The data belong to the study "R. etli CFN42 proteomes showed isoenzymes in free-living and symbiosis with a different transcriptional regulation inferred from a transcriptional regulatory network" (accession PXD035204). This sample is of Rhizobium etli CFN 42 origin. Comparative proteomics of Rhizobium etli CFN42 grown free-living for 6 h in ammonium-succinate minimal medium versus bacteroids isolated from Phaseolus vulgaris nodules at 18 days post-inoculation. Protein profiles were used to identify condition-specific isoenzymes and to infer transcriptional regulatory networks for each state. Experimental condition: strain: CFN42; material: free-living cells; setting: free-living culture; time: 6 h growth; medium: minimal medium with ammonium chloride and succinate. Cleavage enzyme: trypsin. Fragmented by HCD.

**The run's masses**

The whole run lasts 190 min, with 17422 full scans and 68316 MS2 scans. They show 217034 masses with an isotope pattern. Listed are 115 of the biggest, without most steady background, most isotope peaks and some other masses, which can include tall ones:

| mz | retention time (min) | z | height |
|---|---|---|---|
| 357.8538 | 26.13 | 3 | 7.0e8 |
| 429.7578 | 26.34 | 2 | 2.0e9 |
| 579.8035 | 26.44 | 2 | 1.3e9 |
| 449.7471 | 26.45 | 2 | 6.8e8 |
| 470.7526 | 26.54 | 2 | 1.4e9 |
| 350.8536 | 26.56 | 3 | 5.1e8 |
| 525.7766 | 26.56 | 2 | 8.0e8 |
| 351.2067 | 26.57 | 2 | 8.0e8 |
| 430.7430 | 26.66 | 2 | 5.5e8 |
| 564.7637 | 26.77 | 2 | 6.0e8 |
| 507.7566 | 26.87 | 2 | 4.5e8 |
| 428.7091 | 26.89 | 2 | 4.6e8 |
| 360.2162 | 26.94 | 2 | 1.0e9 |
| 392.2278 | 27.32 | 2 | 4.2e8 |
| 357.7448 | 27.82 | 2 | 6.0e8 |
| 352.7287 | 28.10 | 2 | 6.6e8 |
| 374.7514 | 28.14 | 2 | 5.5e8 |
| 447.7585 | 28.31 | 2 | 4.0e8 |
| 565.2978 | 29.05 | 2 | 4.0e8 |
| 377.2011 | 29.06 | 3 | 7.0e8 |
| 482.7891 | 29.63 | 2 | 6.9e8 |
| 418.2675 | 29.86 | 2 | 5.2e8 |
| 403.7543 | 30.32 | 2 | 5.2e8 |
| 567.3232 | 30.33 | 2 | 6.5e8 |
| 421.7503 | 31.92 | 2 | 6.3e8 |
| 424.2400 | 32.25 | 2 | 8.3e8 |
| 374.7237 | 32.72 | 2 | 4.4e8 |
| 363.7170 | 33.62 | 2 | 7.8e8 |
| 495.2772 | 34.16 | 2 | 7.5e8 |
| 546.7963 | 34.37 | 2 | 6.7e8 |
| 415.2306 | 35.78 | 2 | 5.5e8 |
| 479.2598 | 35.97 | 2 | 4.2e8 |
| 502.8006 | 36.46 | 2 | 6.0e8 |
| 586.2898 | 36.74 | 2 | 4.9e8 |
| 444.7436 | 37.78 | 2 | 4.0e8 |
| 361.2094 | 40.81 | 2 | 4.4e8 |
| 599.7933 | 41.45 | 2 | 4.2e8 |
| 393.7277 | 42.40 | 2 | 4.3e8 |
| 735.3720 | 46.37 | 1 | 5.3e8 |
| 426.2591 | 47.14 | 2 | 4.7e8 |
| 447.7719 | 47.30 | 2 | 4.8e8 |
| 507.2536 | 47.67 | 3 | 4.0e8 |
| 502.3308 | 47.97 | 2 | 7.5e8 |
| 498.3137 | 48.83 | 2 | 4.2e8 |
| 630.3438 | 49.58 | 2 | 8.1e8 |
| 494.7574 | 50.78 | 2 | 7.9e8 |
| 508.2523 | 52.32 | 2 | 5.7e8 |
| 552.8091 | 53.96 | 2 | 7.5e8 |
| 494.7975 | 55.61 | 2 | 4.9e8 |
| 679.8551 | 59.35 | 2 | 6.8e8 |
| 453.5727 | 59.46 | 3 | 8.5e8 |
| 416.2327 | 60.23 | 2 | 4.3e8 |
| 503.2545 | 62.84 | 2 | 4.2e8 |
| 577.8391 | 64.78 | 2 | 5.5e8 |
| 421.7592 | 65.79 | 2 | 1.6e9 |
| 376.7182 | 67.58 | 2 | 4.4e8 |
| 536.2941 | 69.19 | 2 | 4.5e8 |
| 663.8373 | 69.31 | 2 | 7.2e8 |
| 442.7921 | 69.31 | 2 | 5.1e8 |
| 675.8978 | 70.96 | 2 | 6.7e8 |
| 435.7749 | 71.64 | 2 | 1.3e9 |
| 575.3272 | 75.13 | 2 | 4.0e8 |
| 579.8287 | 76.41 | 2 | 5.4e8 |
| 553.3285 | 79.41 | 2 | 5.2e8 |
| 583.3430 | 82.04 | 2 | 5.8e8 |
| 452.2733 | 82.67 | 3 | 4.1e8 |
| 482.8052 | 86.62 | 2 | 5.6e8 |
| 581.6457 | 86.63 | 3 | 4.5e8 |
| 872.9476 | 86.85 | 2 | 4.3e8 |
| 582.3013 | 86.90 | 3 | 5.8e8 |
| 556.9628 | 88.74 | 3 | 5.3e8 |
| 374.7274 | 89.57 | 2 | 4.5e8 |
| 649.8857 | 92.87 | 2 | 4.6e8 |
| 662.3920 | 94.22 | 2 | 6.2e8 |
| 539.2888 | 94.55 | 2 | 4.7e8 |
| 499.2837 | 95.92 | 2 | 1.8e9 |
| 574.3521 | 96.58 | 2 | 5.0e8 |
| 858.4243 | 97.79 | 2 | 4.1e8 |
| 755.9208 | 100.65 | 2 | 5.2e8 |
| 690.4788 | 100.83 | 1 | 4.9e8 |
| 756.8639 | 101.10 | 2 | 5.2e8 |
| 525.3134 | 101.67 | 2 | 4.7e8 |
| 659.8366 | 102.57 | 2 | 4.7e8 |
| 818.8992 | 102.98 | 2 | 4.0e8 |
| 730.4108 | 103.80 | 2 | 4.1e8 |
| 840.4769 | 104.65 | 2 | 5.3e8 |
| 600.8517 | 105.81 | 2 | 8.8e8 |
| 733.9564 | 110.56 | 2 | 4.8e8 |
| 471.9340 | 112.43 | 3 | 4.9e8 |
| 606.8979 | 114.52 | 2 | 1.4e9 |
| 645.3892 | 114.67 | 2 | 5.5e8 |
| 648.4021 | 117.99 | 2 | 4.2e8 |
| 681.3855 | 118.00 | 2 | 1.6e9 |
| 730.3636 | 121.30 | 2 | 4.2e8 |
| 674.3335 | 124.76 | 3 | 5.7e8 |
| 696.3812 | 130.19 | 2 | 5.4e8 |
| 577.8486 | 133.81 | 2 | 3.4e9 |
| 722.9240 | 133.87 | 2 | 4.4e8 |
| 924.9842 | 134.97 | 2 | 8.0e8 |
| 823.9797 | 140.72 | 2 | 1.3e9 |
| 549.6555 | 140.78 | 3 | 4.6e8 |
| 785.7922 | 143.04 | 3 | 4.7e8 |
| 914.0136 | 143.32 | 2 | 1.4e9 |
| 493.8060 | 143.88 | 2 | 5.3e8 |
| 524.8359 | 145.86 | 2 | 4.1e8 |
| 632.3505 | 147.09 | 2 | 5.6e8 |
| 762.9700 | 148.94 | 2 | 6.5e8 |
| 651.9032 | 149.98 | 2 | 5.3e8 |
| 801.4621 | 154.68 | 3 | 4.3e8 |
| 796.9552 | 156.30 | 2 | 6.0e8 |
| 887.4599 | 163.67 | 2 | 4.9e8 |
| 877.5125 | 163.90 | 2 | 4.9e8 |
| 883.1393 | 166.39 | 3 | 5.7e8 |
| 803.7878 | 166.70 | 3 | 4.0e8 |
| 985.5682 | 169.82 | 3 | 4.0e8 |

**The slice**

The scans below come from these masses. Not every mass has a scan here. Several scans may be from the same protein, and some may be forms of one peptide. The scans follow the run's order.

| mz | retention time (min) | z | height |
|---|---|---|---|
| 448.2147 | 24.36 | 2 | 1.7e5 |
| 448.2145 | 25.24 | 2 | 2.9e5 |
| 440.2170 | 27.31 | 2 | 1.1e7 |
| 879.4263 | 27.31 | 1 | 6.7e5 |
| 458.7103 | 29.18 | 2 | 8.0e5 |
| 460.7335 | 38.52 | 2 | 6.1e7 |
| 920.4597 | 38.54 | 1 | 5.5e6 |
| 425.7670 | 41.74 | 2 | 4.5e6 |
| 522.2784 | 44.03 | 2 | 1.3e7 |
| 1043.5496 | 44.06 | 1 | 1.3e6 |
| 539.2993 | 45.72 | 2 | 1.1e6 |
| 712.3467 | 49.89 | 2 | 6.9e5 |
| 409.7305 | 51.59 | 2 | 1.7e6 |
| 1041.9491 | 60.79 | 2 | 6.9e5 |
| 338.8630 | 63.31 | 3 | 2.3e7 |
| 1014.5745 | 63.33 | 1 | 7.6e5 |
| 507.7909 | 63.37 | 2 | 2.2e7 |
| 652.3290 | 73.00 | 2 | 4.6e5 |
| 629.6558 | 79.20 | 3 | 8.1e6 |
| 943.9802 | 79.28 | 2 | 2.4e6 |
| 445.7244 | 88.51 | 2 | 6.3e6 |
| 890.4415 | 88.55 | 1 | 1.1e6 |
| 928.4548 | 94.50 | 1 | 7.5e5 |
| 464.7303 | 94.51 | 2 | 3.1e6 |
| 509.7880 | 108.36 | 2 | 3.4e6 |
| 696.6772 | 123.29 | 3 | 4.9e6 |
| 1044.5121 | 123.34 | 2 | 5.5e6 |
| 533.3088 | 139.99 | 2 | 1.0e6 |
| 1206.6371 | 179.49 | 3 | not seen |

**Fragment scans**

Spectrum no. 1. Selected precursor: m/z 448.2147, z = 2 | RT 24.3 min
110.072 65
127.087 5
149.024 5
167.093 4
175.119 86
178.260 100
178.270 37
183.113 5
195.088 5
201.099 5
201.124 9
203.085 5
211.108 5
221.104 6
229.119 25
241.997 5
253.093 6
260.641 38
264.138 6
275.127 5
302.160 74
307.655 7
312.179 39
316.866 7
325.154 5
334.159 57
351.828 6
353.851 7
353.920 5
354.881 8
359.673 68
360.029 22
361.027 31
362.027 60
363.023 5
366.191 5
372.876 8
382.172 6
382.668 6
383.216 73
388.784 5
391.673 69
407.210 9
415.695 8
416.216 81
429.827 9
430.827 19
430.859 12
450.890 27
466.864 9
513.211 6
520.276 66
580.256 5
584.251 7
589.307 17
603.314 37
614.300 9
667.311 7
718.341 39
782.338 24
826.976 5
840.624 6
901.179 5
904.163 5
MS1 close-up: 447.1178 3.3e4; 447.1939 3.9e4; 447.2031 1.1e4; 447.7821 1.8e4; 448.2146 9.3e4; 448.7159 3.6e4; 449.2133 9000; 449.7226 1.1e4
Fragment ions:
175.119	y1 +R
312.179	y2 +H
383.216	y3 +A
520.276	y4 +H
260.641	y4 2+
667.311	y5 +M(ox)
334.159	y5 2+
782.338	y6 +D
391.673	y6 2+
229.119	b2 +ID
513.211	b4 +M(ox)H
584.251	b5 +A
366.191	y3-NH3
603.314	y5-CH4SO
302.160	y5-CH4SO 2+
718.341	y6-CH4SO
359.673	y6-CH4SO 2+
382.668	y6-H2O 2+
211.108	b2-H2O
201.124	a2
416.216	precursor-CH4SO 2+
110.072	imm. H
Likeliest peptide: IDM(ox)HAHR - 0.99
Protein: Isomerase protein (RHE_PF00229, Q2JZ67)

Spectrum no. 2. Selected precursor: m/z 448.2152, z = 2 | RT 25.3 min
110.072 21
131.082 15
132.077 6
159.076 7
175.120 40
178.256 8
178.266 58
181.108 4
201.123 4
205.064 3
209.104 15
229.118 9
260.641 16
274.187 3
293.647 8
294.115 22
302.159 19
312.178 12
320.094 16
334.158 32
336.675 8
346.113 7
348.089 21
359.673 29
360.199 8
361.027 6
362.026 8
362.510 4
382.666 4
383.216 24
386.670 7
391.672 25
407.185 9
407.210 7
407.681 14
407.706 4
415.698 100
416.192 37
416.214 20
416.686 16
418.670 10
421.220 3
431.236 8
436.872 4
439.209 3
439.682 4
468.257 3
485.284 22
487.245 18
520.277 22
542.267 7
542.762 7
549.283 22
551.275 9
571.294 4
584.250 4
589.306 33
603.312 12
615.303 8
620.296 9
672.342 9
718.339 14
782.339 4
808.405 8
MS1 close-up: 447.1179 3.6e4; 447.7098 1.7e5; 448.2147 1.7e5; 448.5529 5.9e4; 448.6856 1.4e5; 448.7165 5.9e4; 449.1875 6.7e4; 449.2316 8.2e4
The same precursor as scan 1. The peaks in common include scan 1's y1, y2, y3, y4, y4 2+, y5 2+, y6 and y6 2+.
Fragment ions:
175.120	y1 +R
312.178	y2 +H
383.216	y3 +A
520.277	y4 +H
260.641	y4 2+
334.158	y5 2+ +M(ox)
782.339	y6 +D
391.672	y6 2+
229.118	b2 +ID
584.250	b5 +M(ox)HA
603.312	y5-CH4SO
302.159	y5-CH4SO 2+
718.339	y6-CH4SO
359.673	y6-CH4SO 2+
382.666	y6-H2O 2+
201.123	a2
416.214	precursor-CH4SO 2+
439.209	precursor-H2O 2+
110.072	imm. H
Likeliest peptide: IDM(ox)HAHR - 0.99
Protein: Isomerase protein (RHE_PF00229, Q2JZ67)

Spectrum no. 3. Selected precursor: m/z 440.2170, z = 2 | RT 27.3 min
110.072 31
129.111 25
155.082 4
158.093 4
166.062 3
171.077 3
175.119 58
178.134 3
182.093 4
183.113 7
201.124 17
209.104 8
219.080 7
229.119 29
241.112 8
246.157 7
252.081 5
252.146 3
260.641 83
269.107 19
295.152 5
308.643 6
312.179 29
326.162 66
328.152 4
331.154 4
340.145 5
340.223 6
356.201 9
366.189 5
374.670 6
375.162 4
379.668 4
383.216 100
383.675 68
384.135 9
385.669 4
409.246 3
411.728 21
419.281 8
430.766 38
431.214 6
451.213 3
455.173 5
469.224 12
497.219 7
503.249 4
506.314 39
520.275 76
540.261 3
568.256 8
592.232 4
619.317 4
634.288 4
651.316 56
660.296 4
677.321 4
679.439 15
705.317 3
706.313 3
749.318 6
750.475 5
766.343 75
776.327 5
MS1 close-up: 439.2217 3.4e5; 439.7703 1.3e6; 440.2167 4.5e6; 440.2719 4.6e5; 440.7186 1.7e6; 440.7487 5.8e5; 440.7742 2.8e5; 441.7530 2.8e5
Relative to scan 1, this peptide measures about 16.00 Da lighter. The peaks in common include scan 1's b2, y1, y2, y3, y4 and y4 2+. Shifted by that mass, divided by the ion's charge: that scan's b4 to 497.219, b5 to 568.256, y5 to 651.316, y5 2+ to 326.162, y6 to 766.343.
Fragment ions:
175.119	y1 +R
312.179	y2 +H
383.216	y3 +A
520.275	y4 +H
260.641	y4 2+
651.316	y5 +M
326.162	y5 2+
766.343	y6 +D
383.675	y6 2+
229.119	b2 +ID
497.219	b4 +MH
568.256	b5 +A
705.317	b6 +H
158.093	y1-NH3
295.152	y2-NH3
366.189	y3-NH3
503.249	y4-NH3
634.288	y5-NH3
749.318	y6-NH3
374.670	y6-H2O 2+
375.162	y6-NH3 2+
201.124	a2
469.224	a4
540.261	a5
677.321	a6
431.214	precursor-H2O 2+
209.104	int. HA
241.112	int. MH-CO
269.107	int. MH
340.145	int. MHA
384.135	int. DMH
455.173	int. DMHA
110.072	imm. H
Likeliest peptide: IDMHAHR - 0.99
Protein: Isomerase protein (RHE_PF00229, Q2JZ67)

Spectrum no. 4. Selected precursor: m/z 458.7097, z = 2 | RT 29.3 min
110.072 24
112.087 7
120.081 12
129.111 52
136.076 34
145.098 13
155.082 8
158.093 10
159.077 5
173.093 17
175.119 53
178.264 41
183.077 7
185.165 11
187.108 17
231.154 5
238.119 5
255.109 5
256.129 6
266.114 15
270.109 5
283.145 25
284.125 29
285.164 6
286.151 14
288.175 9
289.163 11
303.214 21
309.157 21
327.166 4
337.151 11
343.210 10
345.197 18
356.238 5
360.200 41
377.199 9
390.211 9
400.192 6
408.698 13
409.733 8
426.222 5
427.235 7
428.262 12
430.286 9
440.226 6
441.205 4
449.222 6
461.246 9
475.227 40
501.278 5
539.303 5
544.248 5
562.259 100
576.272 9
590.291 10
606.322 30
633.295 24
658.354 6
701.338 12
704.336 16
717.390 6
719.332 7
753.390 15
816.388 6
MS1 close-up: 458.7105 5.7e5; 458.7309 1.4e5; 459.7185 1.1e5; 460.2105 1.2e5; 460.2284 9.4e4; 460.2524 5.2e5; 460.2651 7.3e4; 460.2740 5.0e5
Fragment ions:
175.119	y1 +R
289.163	y2 +N
360.200	y3 +A
475.227	y4 +D
238.119	y4 2+
562.259	y5 +S
633.295	y6 +A
183.077	b2 +(pyro)-QA
284.125	b3 +T
158.093	y1-NH3
544.248	y5-H2O
266.114	b3-H2O
337.151	b4-H2O
155.082	a2
256.129	a3
112.087	imm. R-NH3
Likeliest peptide: (pyro)-QATASDANR - 0.99
Protein: Hypothetical conserved protein (RHE_CH01733, Q2K9F8)

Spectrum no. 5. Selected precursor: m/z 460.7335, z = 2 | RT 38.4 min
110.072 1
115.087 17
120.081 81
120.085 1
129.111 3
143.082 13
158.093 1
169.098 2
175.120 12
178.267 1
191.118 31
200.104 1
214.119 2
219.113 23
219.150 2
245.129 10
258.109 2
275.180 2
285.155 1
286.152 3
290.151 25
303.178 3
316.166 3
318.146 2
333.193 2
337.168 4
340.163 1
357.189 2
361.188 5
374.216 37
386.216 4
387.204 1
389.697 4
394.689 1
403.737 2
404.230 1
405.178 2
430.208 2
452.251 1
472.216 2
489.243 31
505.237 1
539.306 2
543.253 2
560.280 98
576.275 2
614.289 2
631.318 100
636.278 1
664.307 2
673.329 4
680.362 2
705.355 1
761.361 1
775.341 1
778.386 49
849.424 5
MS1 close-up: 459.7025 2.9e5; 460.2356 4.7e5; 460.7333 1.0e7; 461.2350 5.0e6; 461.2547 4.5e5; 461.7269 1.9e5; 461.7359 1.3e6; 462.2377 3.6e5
Fragment ions:
175.120	y1 +R
303.178	y2 +Q
374.216	y3 +A
489.243	y4 +D
560.280	y5 +A
631.318	y6 +A
316.166	y6 2+
778.386	y7 +F
389.697	y7 2+
849.424	y8 +A
143.082	b2 +AA
290.151	b3 +F
361.188	b4 +A
158.093	y1-NH3
286.152	y2-NH3
357.189	y3-NH3
472.216	y4-NH3
543.253	y5-NH3
614.289	y6-NH3
761.361	y7-NH3
115.087	a2
333.193	a4
191.118	int. AF-CO
200.104	int. AQ
219.113	int. AF
258.109	int. AAD
405.178	int. FAAD
120.081	imm. F
Likeliest peptide: AAFAADAQR - 0.99
Protein: Glucose-6-phosphate isomerase (pgi, Q2KCY8)

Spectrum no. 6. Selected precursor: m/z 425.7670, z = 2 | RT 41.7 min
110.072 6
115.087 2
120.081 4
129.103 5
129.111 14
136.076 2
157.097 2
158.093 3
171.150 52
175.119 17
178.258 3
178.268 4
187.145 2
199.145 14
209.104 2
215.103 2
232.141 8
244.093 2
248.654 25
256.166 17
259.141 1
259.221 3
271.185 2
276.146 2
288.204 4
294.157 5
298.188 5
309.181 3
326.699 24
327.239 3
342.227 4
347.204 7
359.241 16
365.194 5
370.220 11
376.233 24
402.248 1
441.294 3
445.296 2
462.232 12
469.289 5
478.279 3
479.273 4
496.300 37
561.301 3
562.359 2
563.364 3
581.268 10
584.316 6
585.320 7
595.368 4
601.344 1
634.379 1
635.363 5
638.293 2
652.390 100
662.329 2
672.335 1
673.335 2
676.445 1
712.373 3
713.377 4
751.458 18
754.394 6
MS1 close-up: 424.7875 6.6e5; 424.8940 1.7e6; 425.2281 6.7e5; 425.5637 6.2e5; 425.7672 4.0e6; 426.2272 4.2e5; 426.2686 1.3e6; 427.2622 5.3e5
Fragment ions:
175.119	y1 +R
288.204	y2 +L
359.241	y3 +A
496.300	y4 +H
248.654	y4 2+
595.368	y5 +V
298.188	y5 2+
652.390	y6 +G
326.699	y6 2+
751.458	y7 +V
376.233	y7 2+
199.145	b2 +VV
256.166	b3 +G
158.093	y1-NH3
479.273	y4-NH3
635.363	y6-NH3
171.150	a2
129.103	int. VG-CO
157.097	int. VG
209.104	int. HA
294.157	int. GVH
365.194	int. GVHA
110.072	imm. H
Likeliest peptide: VVGVHALR - 0.99
Protein: Dipeptide ABC transporter, permease protein (dppBch1, Q2KC85)
Apparently also in the isolation window: RGGVVDQVDATR, 3+, precursor 424.89. Ions: y3 347.204, b4 370.220, y4 462.232, b5 469.289, y5 561.301, b6 584.316, b7 712.373

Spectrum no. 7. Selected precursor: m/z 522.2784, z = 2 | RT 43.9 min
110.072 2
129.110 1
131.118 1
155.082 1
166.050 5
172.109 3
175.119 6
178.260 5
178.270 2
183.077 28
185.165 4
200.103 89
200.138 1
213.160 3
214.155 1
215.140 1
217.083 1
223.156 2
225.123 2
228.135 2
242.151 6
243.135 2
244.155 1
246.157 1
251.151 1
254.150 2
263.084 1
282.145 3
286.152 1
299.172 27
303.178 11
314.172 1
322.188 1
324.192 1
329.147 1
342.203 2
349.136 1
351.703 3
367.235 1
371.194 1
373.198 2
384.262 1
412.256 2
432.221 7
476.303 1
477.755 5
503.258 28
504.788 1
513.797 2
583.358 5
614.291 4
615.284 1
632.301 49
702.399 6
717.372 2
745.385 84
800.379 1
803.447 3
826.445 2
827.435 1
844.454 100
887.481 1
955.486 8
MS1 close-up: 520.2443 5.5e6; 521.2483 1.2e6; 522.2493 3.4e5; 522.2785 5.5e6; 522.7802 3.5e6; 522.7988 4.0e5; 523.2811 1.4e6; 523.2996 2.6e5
Fragment ions:
175.119	y1 +R
246.157	y2 +A
303.178	y3 +G
432.221	y4 +E
503.258	y5 +A
632.301	y6 +E
745.385	y7 +L
373.198	y7 2+
844.454	y8 +V
200.103	b2 +AQ
299.172	b3 +V
412.256	b4 +L
286.152	y3-NH3
614.291	y6-H2O
826.445	y8-H2O
827.435	y8-NH3
955.486	y9-NH3
477.755	y9-H2O 2+
183.077	b2-NH3
282.145	b3-NH3
172.109	a2
384.262	a4
185.165	int. VL-CO
200.138	int. QV-CO
213.160	int. VL
215.140	int. LE-CO
225.123	int. LE-H2O
228.135	int. QV
243.135	int. LE
314.172	int. LEA
324.192	int. VLE-H2O
329.147	int. AEGA
342.203	int. VLE
Likeliest peptide: AQVLEAEGAR - 0.99
Protein: Membrane protease subunit protein (RHE_CH03557, Q2K4C3)

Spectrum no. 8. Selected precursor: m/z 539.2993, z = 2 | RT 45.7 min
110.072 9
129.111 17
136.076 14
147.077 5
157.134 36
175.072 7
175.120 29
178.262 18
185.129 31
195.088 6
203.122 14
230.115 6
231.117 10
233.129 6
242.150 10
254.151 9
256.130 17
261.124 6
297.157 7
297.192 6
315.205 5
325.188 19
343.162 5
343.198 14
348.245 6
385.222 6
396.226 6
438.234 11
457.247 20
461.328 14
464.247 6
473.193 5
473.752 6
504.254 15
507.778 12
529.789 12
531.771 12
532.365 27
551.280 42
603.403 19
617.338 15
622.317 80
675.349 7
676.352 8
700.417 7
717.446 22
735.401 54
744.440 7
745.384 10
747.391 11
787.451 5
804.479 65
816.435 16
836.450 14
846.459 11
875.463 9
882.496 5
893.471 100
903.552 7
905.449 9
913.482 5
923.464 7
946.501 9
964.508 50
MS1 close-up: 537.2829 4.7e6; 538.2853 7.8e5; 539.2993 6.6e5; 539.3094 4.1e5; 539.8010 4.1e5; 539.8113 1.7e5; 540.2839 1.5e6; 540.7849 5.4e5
Fragment ions:
175.120	y1 +R
464.247	y4 +TTS
551.280	y5 +S
622.317	y6 +A
735.401	y7 +L
836.450	y8 +T
893.471	y9 +G
964.508	y10 +A
185.129	b2 +IA
242.150	b3 +G
343.198	b4 +T
875.463	y9-H2O
438.234	y9-H2O 2+
946.501	y10-H2O
473.752	y10-H2O 2+
325.188	b4-H2O
157.134	a2
315.205	a4
230.115	int. AGT
Likeliest peptide: IAGTLASTTSR - 0.99
Protein: Probable transcriptional regulator protein, LacI family (RHE_PF00344, Q2JYV2)

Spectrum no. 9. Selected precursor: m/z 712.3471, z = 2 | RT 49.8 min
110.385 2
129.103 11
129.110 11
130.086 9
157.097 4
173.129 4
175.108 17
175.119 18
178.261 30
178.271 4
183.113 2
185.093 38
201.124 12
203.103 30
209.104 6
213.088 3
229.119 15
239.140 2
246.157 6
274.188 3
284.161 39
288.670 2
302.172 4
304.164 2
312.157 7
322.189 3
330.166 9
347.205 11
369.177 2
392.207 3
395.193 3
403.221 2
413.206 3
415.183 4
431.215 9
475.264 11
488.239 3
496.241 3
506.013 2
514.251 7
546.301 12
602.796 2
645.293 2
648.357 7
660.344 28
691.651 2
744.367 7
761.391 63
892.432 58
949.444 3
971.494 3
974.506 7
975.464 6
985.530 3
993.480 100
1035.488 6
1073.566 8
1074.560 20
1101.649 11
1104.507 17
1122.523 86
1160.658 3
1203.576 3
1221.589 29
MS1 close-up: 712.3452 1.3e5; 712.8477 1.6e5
Fragment ions:
175.119	y1 +R
246.157	y2 +A
347.205	y3 +T
475.264	y4 +Q
546.301	y5 +A
660.344	y6 +N
761.391	y7 +T
892.432	y8 +M
993.480	y9 +T
1122.523	y10 +E
1221.589	y11 +V
203.103	b2 +TT
302.172	b3 +V
431.215	b4 +E
744.367	y7-NH3
975.464	y9-H2O
488.239	y9-H2O 2+
1104.507	y10-H2O
1203.576	y11-H2O
185.093	b2-H2O
284.161	b3-H2O
413.206	b4-H2O
514.251	b5-H2O
645.293	b6-H2O
175.108	a2
403.221	a4
173.129	int. TV-CO
183.113	int. TV-H2O
201.124	int. TV
229.119	int. VE
312.157	int. TVE-H2O
330.166	int. TVE
Likeliest peptide: TTVETMTNAQTAR - 0.99
Protein: Glucose-6-phosphate isomerase (pgi, Q2KCY8)

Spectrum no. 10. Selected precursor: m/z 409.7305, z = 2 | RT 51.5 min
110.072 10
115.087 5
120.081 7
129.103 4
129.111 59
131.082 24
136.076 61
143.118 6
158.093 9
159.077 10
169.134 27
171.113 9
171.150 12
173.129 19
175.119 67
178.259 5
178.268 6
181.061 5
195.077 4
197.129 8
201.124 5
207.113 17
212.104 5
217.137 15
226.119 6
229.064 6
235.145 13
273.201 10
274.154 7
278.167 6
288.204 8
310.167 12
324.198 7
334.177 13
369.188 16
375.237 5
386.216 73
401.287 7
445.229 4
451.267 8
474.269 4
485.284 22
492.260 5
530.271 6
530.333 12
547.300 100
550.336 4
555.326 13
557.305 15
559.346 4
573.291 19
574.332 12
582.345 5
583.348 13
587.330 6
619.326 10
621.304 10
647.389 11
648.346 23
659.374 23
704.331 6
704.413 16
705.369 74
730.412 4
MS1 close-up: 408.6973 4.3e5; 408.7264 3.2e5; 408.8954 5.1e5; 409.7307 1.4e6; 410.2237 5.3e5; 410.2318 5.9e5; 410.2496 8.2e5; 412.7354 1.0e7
Fragment ions:
175.119	y1 +R
386.216	y3 +PN
485.284	y4 +V
648.346	y5 +Y
705.369	y6 +G
171.113	b2 +LG
334.177	b3 +Y
158.093	y1-NH3
369.188	y3-NH3
143.118	a2
136.076	imm. Y
Likeliest peptide: LGYVPNR - 0.90
Protein: Probable transcriptional regulator protein, LacI family (RHE_PF00344, Q2JYV2)

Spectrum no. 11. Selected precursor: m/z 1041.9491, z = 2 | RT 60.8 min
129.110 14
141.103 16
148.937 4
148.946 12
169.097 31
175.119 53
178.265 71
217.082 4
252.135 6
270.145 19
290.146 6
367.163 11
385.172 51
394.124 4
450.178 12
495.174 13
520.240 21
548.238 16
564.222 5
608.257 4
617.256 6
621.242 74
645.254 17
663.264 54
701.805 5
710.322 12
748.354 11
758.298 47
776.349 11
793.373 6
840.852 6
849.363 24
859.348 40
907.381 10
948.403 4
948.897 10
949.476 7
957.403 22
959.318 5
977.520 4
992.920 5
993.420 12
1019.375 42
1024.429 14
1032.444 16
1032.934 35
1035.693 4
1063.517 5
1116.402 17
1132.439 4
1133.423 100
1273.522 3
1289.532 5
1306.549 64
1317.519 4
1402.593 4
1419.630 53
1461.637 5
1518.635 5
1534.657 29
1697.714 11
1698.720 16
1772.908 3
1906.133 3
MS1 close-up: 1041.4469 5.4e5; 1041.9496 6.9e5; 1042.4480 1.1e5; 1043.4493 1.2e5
Fragment ions: no assignments
Likeliest peptide: no reliable match

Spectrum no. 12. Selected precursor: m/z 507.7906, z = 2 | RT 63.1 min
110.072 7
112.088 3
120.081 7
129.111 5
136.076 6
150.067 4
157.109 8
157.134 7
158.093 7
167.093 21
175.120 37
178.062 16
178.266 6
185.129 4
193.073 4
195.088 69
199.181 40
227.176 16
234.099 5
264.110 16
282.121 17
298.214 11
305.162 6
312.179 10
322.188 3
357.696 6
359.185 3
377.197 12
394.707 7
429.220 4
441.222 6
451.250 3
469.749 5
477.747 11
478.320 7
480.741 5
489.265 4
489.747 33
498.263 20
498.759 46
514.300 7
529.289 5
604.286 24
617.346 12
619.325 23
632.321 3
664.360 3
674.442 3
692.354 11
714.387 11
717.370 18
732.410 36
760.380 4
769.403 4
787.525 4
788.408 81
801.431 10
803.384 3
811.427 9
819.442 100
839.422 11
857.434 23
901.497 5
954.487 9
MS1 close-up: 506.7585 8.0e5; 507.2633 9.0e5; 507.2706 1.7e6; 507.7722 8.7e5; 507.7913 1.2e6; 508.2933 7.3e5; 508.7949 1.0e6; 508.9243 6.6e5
Fragment ions:
175.120	y1 +R
312.179	y2 +H
441.222	y3 +E
604.286	y4 +Y
717.370	y5 +L
359.185	y5 2+
788.408	y6 +A
394.707	y6 2+
901.497	y7 +I
451.250	y7 2+
227.176	b2 +LI
298.214	b3 +A
157.109	y1-H2O
158.093	y1-NH3
199.181	a2
110.072	imm. H
112.088	imm. R-NH3
136.076	imm. Y
Likeliest peptide: LIALYEHR - 0.99
Protein: Glucose-6-phosphate isomerase (pgi, Q2KCY8)
Apparently also in the isolation window: GHSLLEMAR, 2+, precursor 507.26. Ions: b2 195.088, b3 282.121, y3 377.197, y5 619.325, y6 732.410, y7 819.442

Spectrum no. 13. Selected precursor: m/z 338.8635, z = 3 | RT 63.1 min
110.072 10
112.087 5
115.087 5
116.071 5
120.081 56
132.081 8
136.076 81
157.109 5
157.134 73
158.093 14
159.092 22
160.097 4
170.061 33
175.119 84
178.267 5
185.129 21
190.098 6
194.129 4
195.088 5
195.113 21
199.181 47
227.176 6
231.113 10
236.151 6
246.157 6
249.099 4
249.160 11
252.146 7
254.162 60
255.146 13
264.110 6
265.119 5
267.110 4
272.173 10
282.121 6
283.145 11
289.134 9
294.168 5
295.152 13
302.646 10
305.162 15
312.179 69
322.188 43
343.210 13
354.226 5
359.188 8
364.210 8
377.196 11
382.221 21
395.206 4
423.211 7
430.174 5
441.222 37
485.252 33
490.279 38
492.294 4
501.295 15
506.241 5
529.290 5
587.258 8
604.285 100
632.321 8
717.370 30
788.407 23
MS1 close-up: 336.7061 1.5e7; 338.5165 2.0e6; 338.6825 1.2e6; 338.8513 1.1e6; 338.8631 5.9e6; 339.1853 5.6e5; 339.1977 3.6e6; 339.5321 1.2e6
The same neutral mass as scan 12, at another charge and at about the same time. The peaks in common include that scan's b2, y1, y2, y3, y4, y5, y5 2+ and y6.
Fragment ions:
175.119	y1 +R
312.179	y2 +H
441.222	y3 +E
604.285	y4 +Y
302.646	y4 2+
717.370	y5 +L
359.188	y5 2+
788.407	y6 +A
227.176	b2 +LI
157.109	y1-H2O
158.093	y1-NH3
294.168	y2-H2O
295.152	y2-NH3
423.211	y3-H2O
587.258	y4-NH3
199.181	a2
157.134	int. IA-CO
185.129	int. IA
249.099	int. EH-H2O
267.110	int. EH
430.174	int. YEH
110.072	imm. H
112.087	imm. R-NH3
136.076	imm. Y
Likeliest peptide: LIALYEHR - 0.99
Protein: Glucose-6-phosphate isomerase (pgi, Q2KCY8)

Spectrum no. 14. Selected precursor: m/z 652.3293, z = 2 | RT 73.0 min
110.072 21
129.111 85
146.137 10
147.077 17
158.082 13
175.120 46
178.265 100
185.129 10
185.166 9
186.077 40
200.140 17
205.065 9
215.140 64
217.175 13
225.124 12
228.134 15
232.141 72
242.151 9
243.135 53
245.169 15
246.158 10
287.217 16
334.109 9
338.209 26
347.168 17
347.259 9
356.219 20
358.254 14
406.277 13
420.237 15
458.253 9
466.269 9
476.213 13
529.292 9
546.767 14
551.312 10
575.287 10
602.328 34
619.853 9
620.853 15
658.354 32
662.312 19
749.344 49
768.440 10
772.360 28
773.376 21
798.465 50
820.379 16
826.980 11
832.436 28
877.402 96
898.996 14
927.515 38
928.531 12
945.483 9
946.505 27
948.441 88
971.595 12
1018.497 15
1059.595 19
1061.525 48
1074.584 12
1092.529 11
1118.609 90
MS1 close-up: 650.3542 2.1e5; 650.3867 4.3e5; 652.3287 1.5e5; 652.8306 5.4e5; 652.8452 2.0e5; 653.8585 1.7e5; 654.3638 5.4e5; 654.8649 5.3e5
Fragment ions:
175.120	y1 +R
232.141	y2 +G
347.168	y3 +N(deam)
476.213	y4 +E
662.312	y6 +SV
749.344	y7 +S
820.379	y8 +A
877.402	y9 +G
948.441	y10 +A
1061.525	y11 +L
243.135	b2 +EI
356.219	b3 +L
225.124	b2-H2O
338.209	b3-H2O
466.269	b5-H2O
215.140	a2
242.151	int. LAG
Likeliest peptide: EILAGASSVEN(deam)GR - 0.99
Protein: Probable transcriptional regulator protein, LacI family (RHE_PF00344, Q2JYV2)

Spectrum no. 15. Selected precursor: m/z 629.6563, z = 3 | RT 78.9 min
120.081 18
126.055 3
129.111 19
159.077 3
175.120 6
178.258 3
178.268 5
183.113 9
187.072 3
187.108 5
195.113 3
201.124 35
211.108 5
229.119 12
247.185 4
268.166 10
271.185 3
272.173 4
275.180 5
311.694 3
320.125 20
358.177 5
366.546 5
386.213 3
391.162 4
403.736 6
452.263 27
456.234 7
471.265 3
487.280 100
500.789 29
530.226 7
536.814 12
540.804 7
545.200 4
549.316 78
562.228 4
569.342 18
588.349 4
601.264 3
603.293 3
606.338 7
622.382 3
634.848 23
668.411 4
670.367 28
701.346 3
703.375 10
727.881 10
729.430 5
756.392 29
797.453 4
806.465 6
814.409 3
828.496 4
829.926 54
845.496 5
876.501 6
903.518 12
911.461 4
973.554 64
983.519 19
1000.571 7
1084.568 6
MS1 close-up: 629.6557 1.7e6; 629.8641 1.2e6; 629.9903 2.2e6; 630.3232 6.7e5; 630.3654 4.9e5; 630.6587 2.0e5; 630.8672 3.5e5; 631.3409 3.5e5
Fragment ions:
175.120	y1 +R
272.173	y2 +P
622.382	y5 +PPR
311.694	y5 2+
806.465	y7 +PS
403.736	y7 2+
903.518	y8 +P
452.263	y8 2+
1000.571	y9 +P
500.789	y9 2+
549.316	y10 2+ +P
606.338	y11 2+ +N
634.848	y12 2+ +G
670.367	y13 2+ +A
727.881	y14 2+ +D
756.392	y15 2+ +G
829.926	y16 2+ +F
229.119	b2 +EV
540.804	y10-NH3 2+
211.108	b2-H2O
358.177	b3-H2O
530.226	b5-H2O
601.264	b6-H2O
201.124	a2
159.077	int. DA-CO
187.072	int. DA
195.113	int. PP
320.125	int. FGD
391.162	int. FGDA
120.081	imm. F
Likeliest peptide: EVFGDAGNPPPPSPPRPR - 0.99
Protein: Membrane protease subunit protein (RHE_CH03557, Q2K4C3)

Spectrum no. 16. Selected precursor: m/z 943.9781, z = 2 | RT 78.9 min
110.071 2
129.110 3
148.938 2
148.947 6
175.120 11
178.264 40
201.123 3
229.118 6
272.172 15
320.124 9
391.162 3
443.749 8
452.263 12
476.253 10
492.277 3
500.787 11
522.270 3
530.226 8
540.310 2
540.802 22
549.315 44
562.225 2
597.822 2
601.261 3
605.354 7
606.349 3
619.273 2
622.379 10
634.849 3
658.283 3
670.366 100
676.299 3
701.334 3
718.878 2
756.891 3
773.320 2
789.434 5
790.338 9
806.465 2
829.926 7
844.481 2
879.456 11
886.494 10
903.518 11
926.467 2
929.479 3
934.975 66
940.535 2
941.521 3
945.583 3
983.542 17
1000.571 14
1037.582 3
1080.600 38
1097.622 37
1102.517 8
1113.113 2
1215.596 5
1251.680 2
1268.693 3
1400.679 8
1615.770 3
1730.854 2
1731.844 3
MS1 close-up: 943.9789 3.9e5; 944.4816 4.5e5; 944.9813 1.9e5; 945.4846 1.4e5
The same neutral mass as scan 15, at another charge and at about the same time. The peaks in common include that scan's y7, y8, y9, y9 2+, y10 2+, y12 2+, y13 2+ and y16 2+.
Fragment ions:
175.120	y1 +R
272.172	y2 +P
622.379	y5 +PPR
806.465	y7 +PS
903.518	y8 +P
1000.571	y9 +P
500.787	y9 2+
1097.622	y10 +P
549.315	y10 2+
1268.693	y12 +GN
634.849	y12 2+
670.366	y13 2+ +A
829.926	y16 2+ +FGD
879.456	y17 2+ +V
229.118	b2 +EV
619.273	b6
676.299	b7 +G
790.338	b8 +N
605.354	y5-NH3
789.434	y7-NH3
886.494	y8-NH3
983.542	y9-NH3
492.277	y9-NH3 2+
1080.600	y10-NH3
540.310	y10-H2O 2+
540.802	y10-NH3 2+
597.822	y11-NH3 2+
718.878	y14-H2O 2+
530.226	b5-H2O
601.261	b6-H2O
658.283	b7-H2O
201.123	a2
934.975	precursor-H2O 2+
320.124	int. FGD
391.162	int. FGDA
476.253	int. PPPPS
Likeliest peptide: EVFGDAGNPPPPSPPRPR - 0.99
Protein: Membrane protease subunit protein (RHE_CH03557, Q2K4C3)

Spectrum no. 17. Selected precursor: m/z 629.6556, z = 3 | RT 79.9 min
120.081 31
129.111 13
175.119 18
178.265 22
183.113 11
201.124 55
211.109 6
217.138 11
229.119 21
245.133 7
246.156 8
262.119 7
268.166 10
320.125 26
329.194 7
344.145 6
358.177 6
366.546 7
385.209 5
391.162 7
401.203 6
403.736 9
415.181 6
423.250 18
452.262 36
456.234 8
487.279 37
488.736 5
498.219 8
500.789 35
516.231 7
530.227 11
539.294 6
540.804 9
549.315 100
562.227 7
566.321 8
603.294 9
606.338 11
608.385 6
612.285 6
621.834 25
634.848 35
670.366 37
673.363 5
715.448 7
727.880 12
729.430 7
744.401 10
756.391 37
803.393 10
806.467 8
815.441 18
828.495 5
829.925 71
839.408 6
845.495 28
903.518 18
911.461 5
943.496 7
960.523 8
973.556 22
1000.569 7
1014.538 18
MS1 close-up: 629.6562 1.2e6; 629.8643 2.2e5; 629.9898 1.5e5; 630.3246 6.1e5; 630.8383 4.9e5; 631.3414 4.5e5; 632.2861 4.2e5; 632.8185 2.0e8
Same precursor as scan 15. The peaks in common include that scan's y9 2+, y10 2+, y11 2+, y12 2+, y13 2+, y14 2+, y15 2+ and y16 2+.
Fragment ions:
175.119	y1 +R
806.467	y7
403.736	y7 2+
903.518	y8 +P
452.262	y8 2+
1000.569	y9 +P
500.789	y9 2+
549.315	y10 2+ +P
606.338	y11 2+ +N
634.848	y12 2+ +G
670.366	y13 2+ +A
727.880	y14 2+ +D
756.391	y15 2+ +G
829.925	y16 2+ +F
229.119	b2 +EV
540.804	y10-NH3 2+
211.109	b2-H2O
358.177	b3-H2O
530.227	b5-H2O
201.124	a2
320.125	int. FGD
391.162	int. FGDA
120.081	imm. F
Likeliest peptide: EVFGDAGNPPPPSPPRPR - 0.99
Protein: Membrane protease subunit protein (RHE_CH03557, Q2K4C3)

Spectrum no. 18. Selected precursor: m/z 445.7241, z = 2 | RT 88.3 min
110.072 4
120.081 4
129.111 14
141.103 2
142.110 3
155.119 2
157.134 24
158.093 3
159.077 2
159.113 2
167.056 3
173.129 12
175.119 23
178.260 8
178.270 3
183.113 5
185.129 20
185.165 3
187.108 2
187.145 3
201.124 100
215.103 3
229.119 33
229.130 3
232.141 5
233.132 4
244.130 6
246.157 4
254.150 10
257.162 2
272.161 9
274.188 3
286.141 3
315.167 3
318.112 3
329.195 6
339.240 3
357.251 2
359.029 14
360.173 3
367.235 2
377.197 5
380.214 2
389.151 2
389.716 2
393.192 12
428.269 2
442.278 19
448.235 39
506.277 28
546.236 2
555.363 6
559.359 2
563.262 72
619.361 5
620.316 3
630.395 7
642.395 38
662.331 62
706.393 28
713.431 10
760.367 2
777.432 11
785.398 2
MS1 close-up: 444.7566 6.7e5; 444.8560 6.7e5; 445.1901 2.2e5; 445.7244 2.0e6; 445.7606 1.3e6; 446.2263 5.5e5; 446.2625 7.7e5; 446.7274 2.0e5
Fragment ions:
175.119	y1 +R
246.157	y2 +A
377.197	y3 +M
448.235	y4 +A
563.262	y5 +D
662.331	y6 +V
229.119	b2 +DL
158.093	y1-NH3
229.130	y2-NH3
360.173	y3-NH3
546.236	y5-NH3
201.124	a2
187.108	int. VD-CO
215.103	int. VD
286.141	int. VDA
318.112	int. DAM
389.151	int. DAMA
Likeliest peptide: DLVDAMAR - 0.99
Protein: Membrane protease subunit protein (RHE_CH03557, Q2K4C3)
Apparently also in the isolation window: LASIIAM(ox)R, 2+, precursor 445.76. Ions: b2 185.129, b3 272.161, y3 393.192, y4 506.277, y5 619.361, y6 706.393, y7 777.432

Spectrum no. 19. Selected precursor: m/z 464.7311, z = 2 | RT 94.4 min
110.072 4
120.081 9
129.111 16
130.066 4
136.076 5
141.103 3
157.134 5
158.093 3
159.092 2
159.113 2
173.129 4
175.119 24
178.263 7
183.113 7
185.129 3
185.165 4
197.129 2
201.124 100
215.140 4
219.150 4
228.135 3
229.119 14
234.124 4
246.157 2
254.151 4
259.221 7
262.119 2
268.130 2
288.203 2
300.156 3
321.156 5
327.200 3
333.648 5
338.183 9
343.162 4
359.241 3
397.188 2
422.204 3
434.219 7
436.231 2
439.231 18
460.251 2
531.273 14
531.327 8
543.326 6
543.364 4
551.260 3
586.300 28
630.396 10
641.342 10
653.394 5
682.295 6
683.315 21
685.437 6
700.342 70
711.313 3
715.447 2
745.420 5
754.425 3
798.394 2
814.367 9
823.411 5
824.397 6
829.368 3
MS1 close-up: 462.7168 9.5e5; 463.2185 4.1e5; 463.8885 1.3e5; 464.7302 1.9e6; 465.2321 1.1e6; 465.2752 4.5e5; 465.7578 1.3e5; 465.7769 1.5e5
Fragment ions:
175.119	y1 +R
338.183	y2 +Y
439.231	y3 +T
586.300	y4 +F
700.342	y5 +N
229.119	b2 +DL
343.162	b3 +N
158.093	y1-NH3
321.156	y2-NH3
422.204	y3-NH3
683.315	y5-NH3
201.124	a2
228.135	int. LN
234.124	int. NF-CO
262.119	int. NF
120.081	imm. F
136.076	imm. Y
Likeliest peptide: DLNFTYR - 0.99
Protein: 1,4-alpha-glucan branching enzyme GlgB 1 (glgB1, Q2K487)

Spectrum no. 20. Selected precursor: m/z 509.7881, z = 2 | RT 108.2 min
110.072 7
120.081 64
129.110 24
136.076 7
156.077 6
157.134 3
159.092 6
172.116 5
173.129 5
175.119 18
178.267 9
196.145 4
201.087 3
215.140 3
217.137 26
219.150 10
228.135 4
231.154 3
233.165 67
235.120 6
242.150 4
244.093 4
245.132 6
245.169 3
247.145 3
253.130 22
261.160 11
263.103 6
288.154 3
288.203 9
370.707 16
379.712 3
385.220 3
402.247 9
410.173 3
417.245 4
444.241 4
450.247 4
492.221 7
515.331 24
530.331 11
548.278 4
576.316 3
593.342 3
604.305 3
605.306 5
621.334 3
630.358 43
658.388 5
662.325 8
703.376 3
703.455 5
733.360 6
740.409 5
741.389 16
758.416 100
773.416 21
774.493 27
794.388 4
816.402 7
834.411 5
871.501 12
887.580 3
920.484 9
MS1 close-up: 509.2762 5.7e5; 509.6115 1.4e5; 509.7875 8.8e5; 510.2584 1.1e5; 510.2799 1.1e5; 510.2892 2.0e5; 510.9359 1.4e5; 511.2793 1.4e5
Fragment ions:
175.119	y1 +R
288.203	y2 +I
402.247	y3 +N
515.331	y4 +L
630.358	y5 +D
758.416	y6 +Q
379.712	y6 2+
871.501	y7 +L
261.160	b2 +FL
385.220	y3-NH3
740.409	y6-H2O
741.389	y6-NH3
370.707	y6-H2O 2+
233.165	a2
228.135	int. LN
242.150	int. LQ
244.093	int. QD
120.081	imm. F
Likeliest peptide: FLQDLNIR - 0.99
Protein: 1,4-alpha-glucan branching enzyme GlgB 1 (glgB1, Q2K487)
Apparently also in the isolation window: VFDQLLER, 2+, precursor 510.28. Ions: b2 247.145, y3 417.245, y4 530.331, y5 658.388, y6 773.416, y7 920.484

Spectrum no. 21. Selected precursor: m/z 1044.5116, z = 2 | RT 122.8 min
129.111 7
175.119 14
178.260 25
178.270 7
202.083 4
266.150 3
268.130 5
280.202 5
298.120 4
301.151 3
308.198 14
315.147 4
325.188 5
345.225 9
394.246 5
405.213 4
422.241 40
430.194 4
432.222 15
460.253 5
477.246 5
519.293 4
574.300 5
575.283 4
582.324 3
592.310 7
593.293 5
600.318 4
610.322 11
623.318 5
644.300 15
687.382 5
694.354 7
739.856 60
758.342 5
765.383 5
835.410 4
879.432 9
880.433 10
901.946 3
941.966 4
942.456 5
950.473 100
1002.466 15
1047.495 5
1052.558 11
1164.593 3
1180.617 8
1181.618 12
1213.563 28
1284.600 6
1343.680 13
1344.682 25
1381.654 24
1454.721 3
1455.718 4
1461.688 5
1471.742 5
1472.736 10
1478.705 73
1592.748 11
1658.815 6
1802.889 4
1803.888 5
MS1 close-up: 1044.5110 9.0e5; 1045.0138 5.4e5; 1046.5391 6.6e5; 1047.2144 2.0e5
Fragment ions:
175.119	y1 +R
432.222	y3 +QE
644.300	y5 +PD
758.342	y6 +N
1002.466	y8 +PF
1213.563	y10 +PN
1284.600	y11 +A
1381.654	y12 +P
1478.705	y13 +P
739.856	y13 2+
1592.748	y14 +N
1802.889	y16 +PI
901.946	y16 2+
950.473	y17 2+ +P
610.322	b6
1461.688	y13-NH3
941.966	y17-NH3 2+
268.130	b3-H2O
592.310	b6-H2O
593.293	b6-NH3
582.324	a6
266.150	int. PPA
308.198	int. PPI
325.188	int. PIN
422.241	int. PPIN
477.246	int. PPAPN
519.293	int. PPINP
574.300	int. PPAPNP
1803.888	y16 isotope
Likeliest peptide: STPPINPPAPNPFNPDQER - 0.99
Protein: Membrane protease subunit protein (RHE_CH03557, Q2K4C3)

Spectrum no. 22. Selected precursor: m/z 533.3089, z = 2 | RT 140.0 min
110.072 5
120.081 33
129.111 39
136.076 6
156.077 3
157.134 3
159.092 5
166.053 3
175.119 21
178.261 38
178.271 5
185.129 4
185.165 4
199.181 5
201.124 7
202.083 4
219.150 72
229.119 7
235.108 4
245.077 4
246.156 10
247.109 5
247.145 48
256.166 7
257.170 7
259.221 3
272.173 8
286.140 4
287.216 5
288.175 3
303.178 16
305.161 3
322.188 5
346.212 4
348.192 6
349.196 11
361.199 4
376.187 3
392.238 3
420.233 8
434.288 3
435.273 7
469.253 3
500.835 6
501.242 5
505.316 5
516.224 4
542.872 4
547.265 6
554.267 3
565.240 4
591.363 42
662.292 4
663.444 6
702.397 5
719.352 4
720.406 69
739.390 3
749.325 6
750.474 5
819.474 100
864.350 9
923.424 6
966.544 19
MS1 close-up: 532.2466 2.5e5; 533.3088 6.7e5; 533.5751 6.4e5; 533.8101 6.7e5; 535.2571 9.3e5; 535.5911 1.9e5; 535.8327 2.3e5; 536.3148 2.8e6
Fragment ions:
175.119	y1 +R
322.188	y2 +F
435.273	y3 +L
591.363	y5 +GV
720.406	y6 +E
819.474	y7 +V
966.544	y8 +F
247.145	b2 +VF
346.212	b3 +V
305.161	y2-NH3
702.397	y6-H2O
219.150	a2
201.124	int. VE-CO
229.119	int. VE
286.140	int. VEG
376.187	int. FVE
120.081	imm. F
Likeliest peptide: VFVEGVLFR - 0.99
Protein: Glucose-6-phosphate isomerase (pgi, Q2KCY8)

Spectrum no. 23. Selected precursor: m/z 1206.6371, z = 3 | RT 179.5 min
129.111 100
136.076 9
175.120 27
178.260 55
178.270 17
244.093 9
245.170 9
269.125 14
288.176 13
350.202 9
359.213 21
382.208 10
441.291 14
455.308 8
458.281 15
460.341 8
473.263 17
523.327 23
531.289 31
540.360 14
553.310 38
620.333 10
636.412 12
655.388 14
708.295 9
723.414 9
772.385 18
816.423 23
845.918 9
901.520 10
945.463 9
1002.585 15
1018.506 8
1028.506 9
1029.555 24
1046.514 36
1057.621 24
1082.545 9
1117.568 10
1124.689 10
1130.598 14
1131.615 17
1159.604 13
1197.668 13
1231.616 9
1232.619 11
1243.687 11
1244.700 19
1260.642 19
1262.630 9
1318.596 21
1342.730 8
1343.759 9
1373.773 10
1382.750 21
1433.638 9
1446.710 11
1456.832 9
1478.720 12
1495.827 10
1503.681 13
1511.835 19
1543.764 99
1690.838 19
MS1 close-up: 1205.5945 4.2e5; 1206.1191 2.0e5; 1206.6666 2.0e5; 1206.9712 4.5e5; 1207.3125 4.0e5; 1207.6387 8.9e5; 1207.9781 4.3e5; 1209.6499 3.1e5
Fragment ions: no assignments
Likeliest peptide: no reliable match

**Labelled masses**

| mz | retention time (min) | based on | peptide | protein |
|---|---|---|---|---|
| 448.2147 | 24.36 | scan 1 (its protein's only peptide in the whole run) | IDM(ox)HAHR | Isomerase protein (Q2JZ67) (rests on one peptide) |
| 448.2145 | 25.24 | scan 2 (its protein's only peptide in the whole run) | IDM(ox)HAHR | Isomerase protein (Q2JZ67) (rests on one peptide) |
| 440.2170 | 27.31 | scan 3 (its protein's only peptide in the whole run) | IDMHAHR | Isomerase protein (Q2JZ67) (rests on one peptide) |
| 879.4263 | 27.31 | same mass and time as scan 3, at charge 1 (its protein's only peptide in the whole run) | IDMHAHR | Isomerase protein (Q2JZ67) (rests on one peptide) |
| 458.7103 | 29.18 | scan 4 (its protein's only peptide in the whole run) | (pyro)-QATASDANR | Hypothetical conserved protein (Q2K9F8) (rests on one peptide) |
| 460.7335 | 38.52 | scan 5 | AAFAADAQR | pgi |
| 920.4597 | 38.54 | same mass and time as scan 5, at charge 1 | AAFAADAQR | pgi |
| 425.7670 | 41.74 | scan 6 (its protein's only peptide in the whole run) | VVGVHALR | dppBch1 (rests on one peptide) |
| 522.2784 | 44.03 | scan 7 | AQVLEAEGAR | Membrane protease subunit protein (Q2K4C3) |
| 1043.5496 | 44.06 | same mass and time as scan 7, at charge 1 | AQVLEAEGAR | Membrane protease subunit protein (Q2K4C3) |
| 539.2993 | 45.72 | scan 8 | IAGTLASTTSR | Probable transcriptional regulator protein, LacI family (Q2JYV2) |
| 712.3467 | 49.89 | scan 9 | TTVETMTNAQTAR | pgi |
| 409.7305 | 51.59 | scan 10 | LGYVPNR | Probable transcriptional regulator protein, LacI family (Q2JYV2) |
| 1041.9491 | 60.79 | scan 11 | not assigned | - |
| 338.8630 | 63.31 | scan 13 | LIALYEHR | pgi |
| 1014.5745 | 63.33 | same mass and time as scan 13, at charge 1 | LIALYEHR | pgi |
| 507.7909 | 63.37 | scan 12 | LIALYEHR | pgi |
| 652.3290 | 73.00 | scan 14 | EILAGASSVEN(deam)GR | Probable transcriptional regulator protein, LacI family (Q2JYV2) |
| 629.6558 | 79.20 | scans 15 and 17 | EVFGDAGNPPPPSPPRPR | Membrane protease subunit protein (Q2K4C3) |
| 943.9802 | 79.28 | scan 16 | EVFGDAGNPPPPSPPRPR | Membrane protease subunit protein (Q2K4C3) |
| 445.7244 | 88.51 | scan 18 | DLVDAMAR | Membrane protease subunit protein (Q2K4C3) |
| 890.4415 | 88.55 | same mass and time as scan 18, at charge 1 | DLVDAMAR | Membrane protease subunit protein (Q2K4C3) |
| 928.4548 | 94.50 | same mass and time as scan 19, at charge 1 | DLNFTYR | glgB1 |
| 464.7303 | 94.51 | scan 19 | DLNFTYR | glgB1 |
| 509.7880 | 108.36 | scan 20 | FLQDLNIR | glgB1 |
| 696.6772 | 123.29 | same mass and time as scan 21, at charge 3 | STPPINPPAPNPFNPDQER | Membrane protease subunit protein (Q2K4C3) |
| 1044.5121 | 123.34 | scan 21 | STPPINPPAPNPFNPDQER | Membrane protease subunit protein (Q2K4C3) |
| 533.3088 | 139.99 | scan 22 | VFVEGVLFR | pgi |
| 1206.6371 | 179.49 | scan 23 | not assigned | - |

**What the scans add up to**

- Scans 5, 9, 12, 13 and 22: 4 peptides of Glucose-6-phosphate isomerase (pgi, Q2KCY8). These scans cover residues 22-30, 203-215 and 477-493 of its 541 residues.
- Scans 7, 15, 16, 17, 18 and 21: 4 peptides of Membrane protease subunit protein (RHE_CH03557, Q2K4C3). These scans cover residues 172-179, 189-198, 302-319 and 325-343 of its 343 residues.
- Scans 8, 10 and 14: 3 peptides of Probable transcriptional regulator protein, LacI family (RHE_PF00344, Q2JYV2). These scans cover residues 7-24 and 178-190 of its 289 residues.
- Scans 19 and 20: 2 peptides of 1,4-alpha-glucan branching enzyme GlgB 1 (glgB1, Q2K487). These scans cover residues 451-458 and 616-622 of its 735 residues.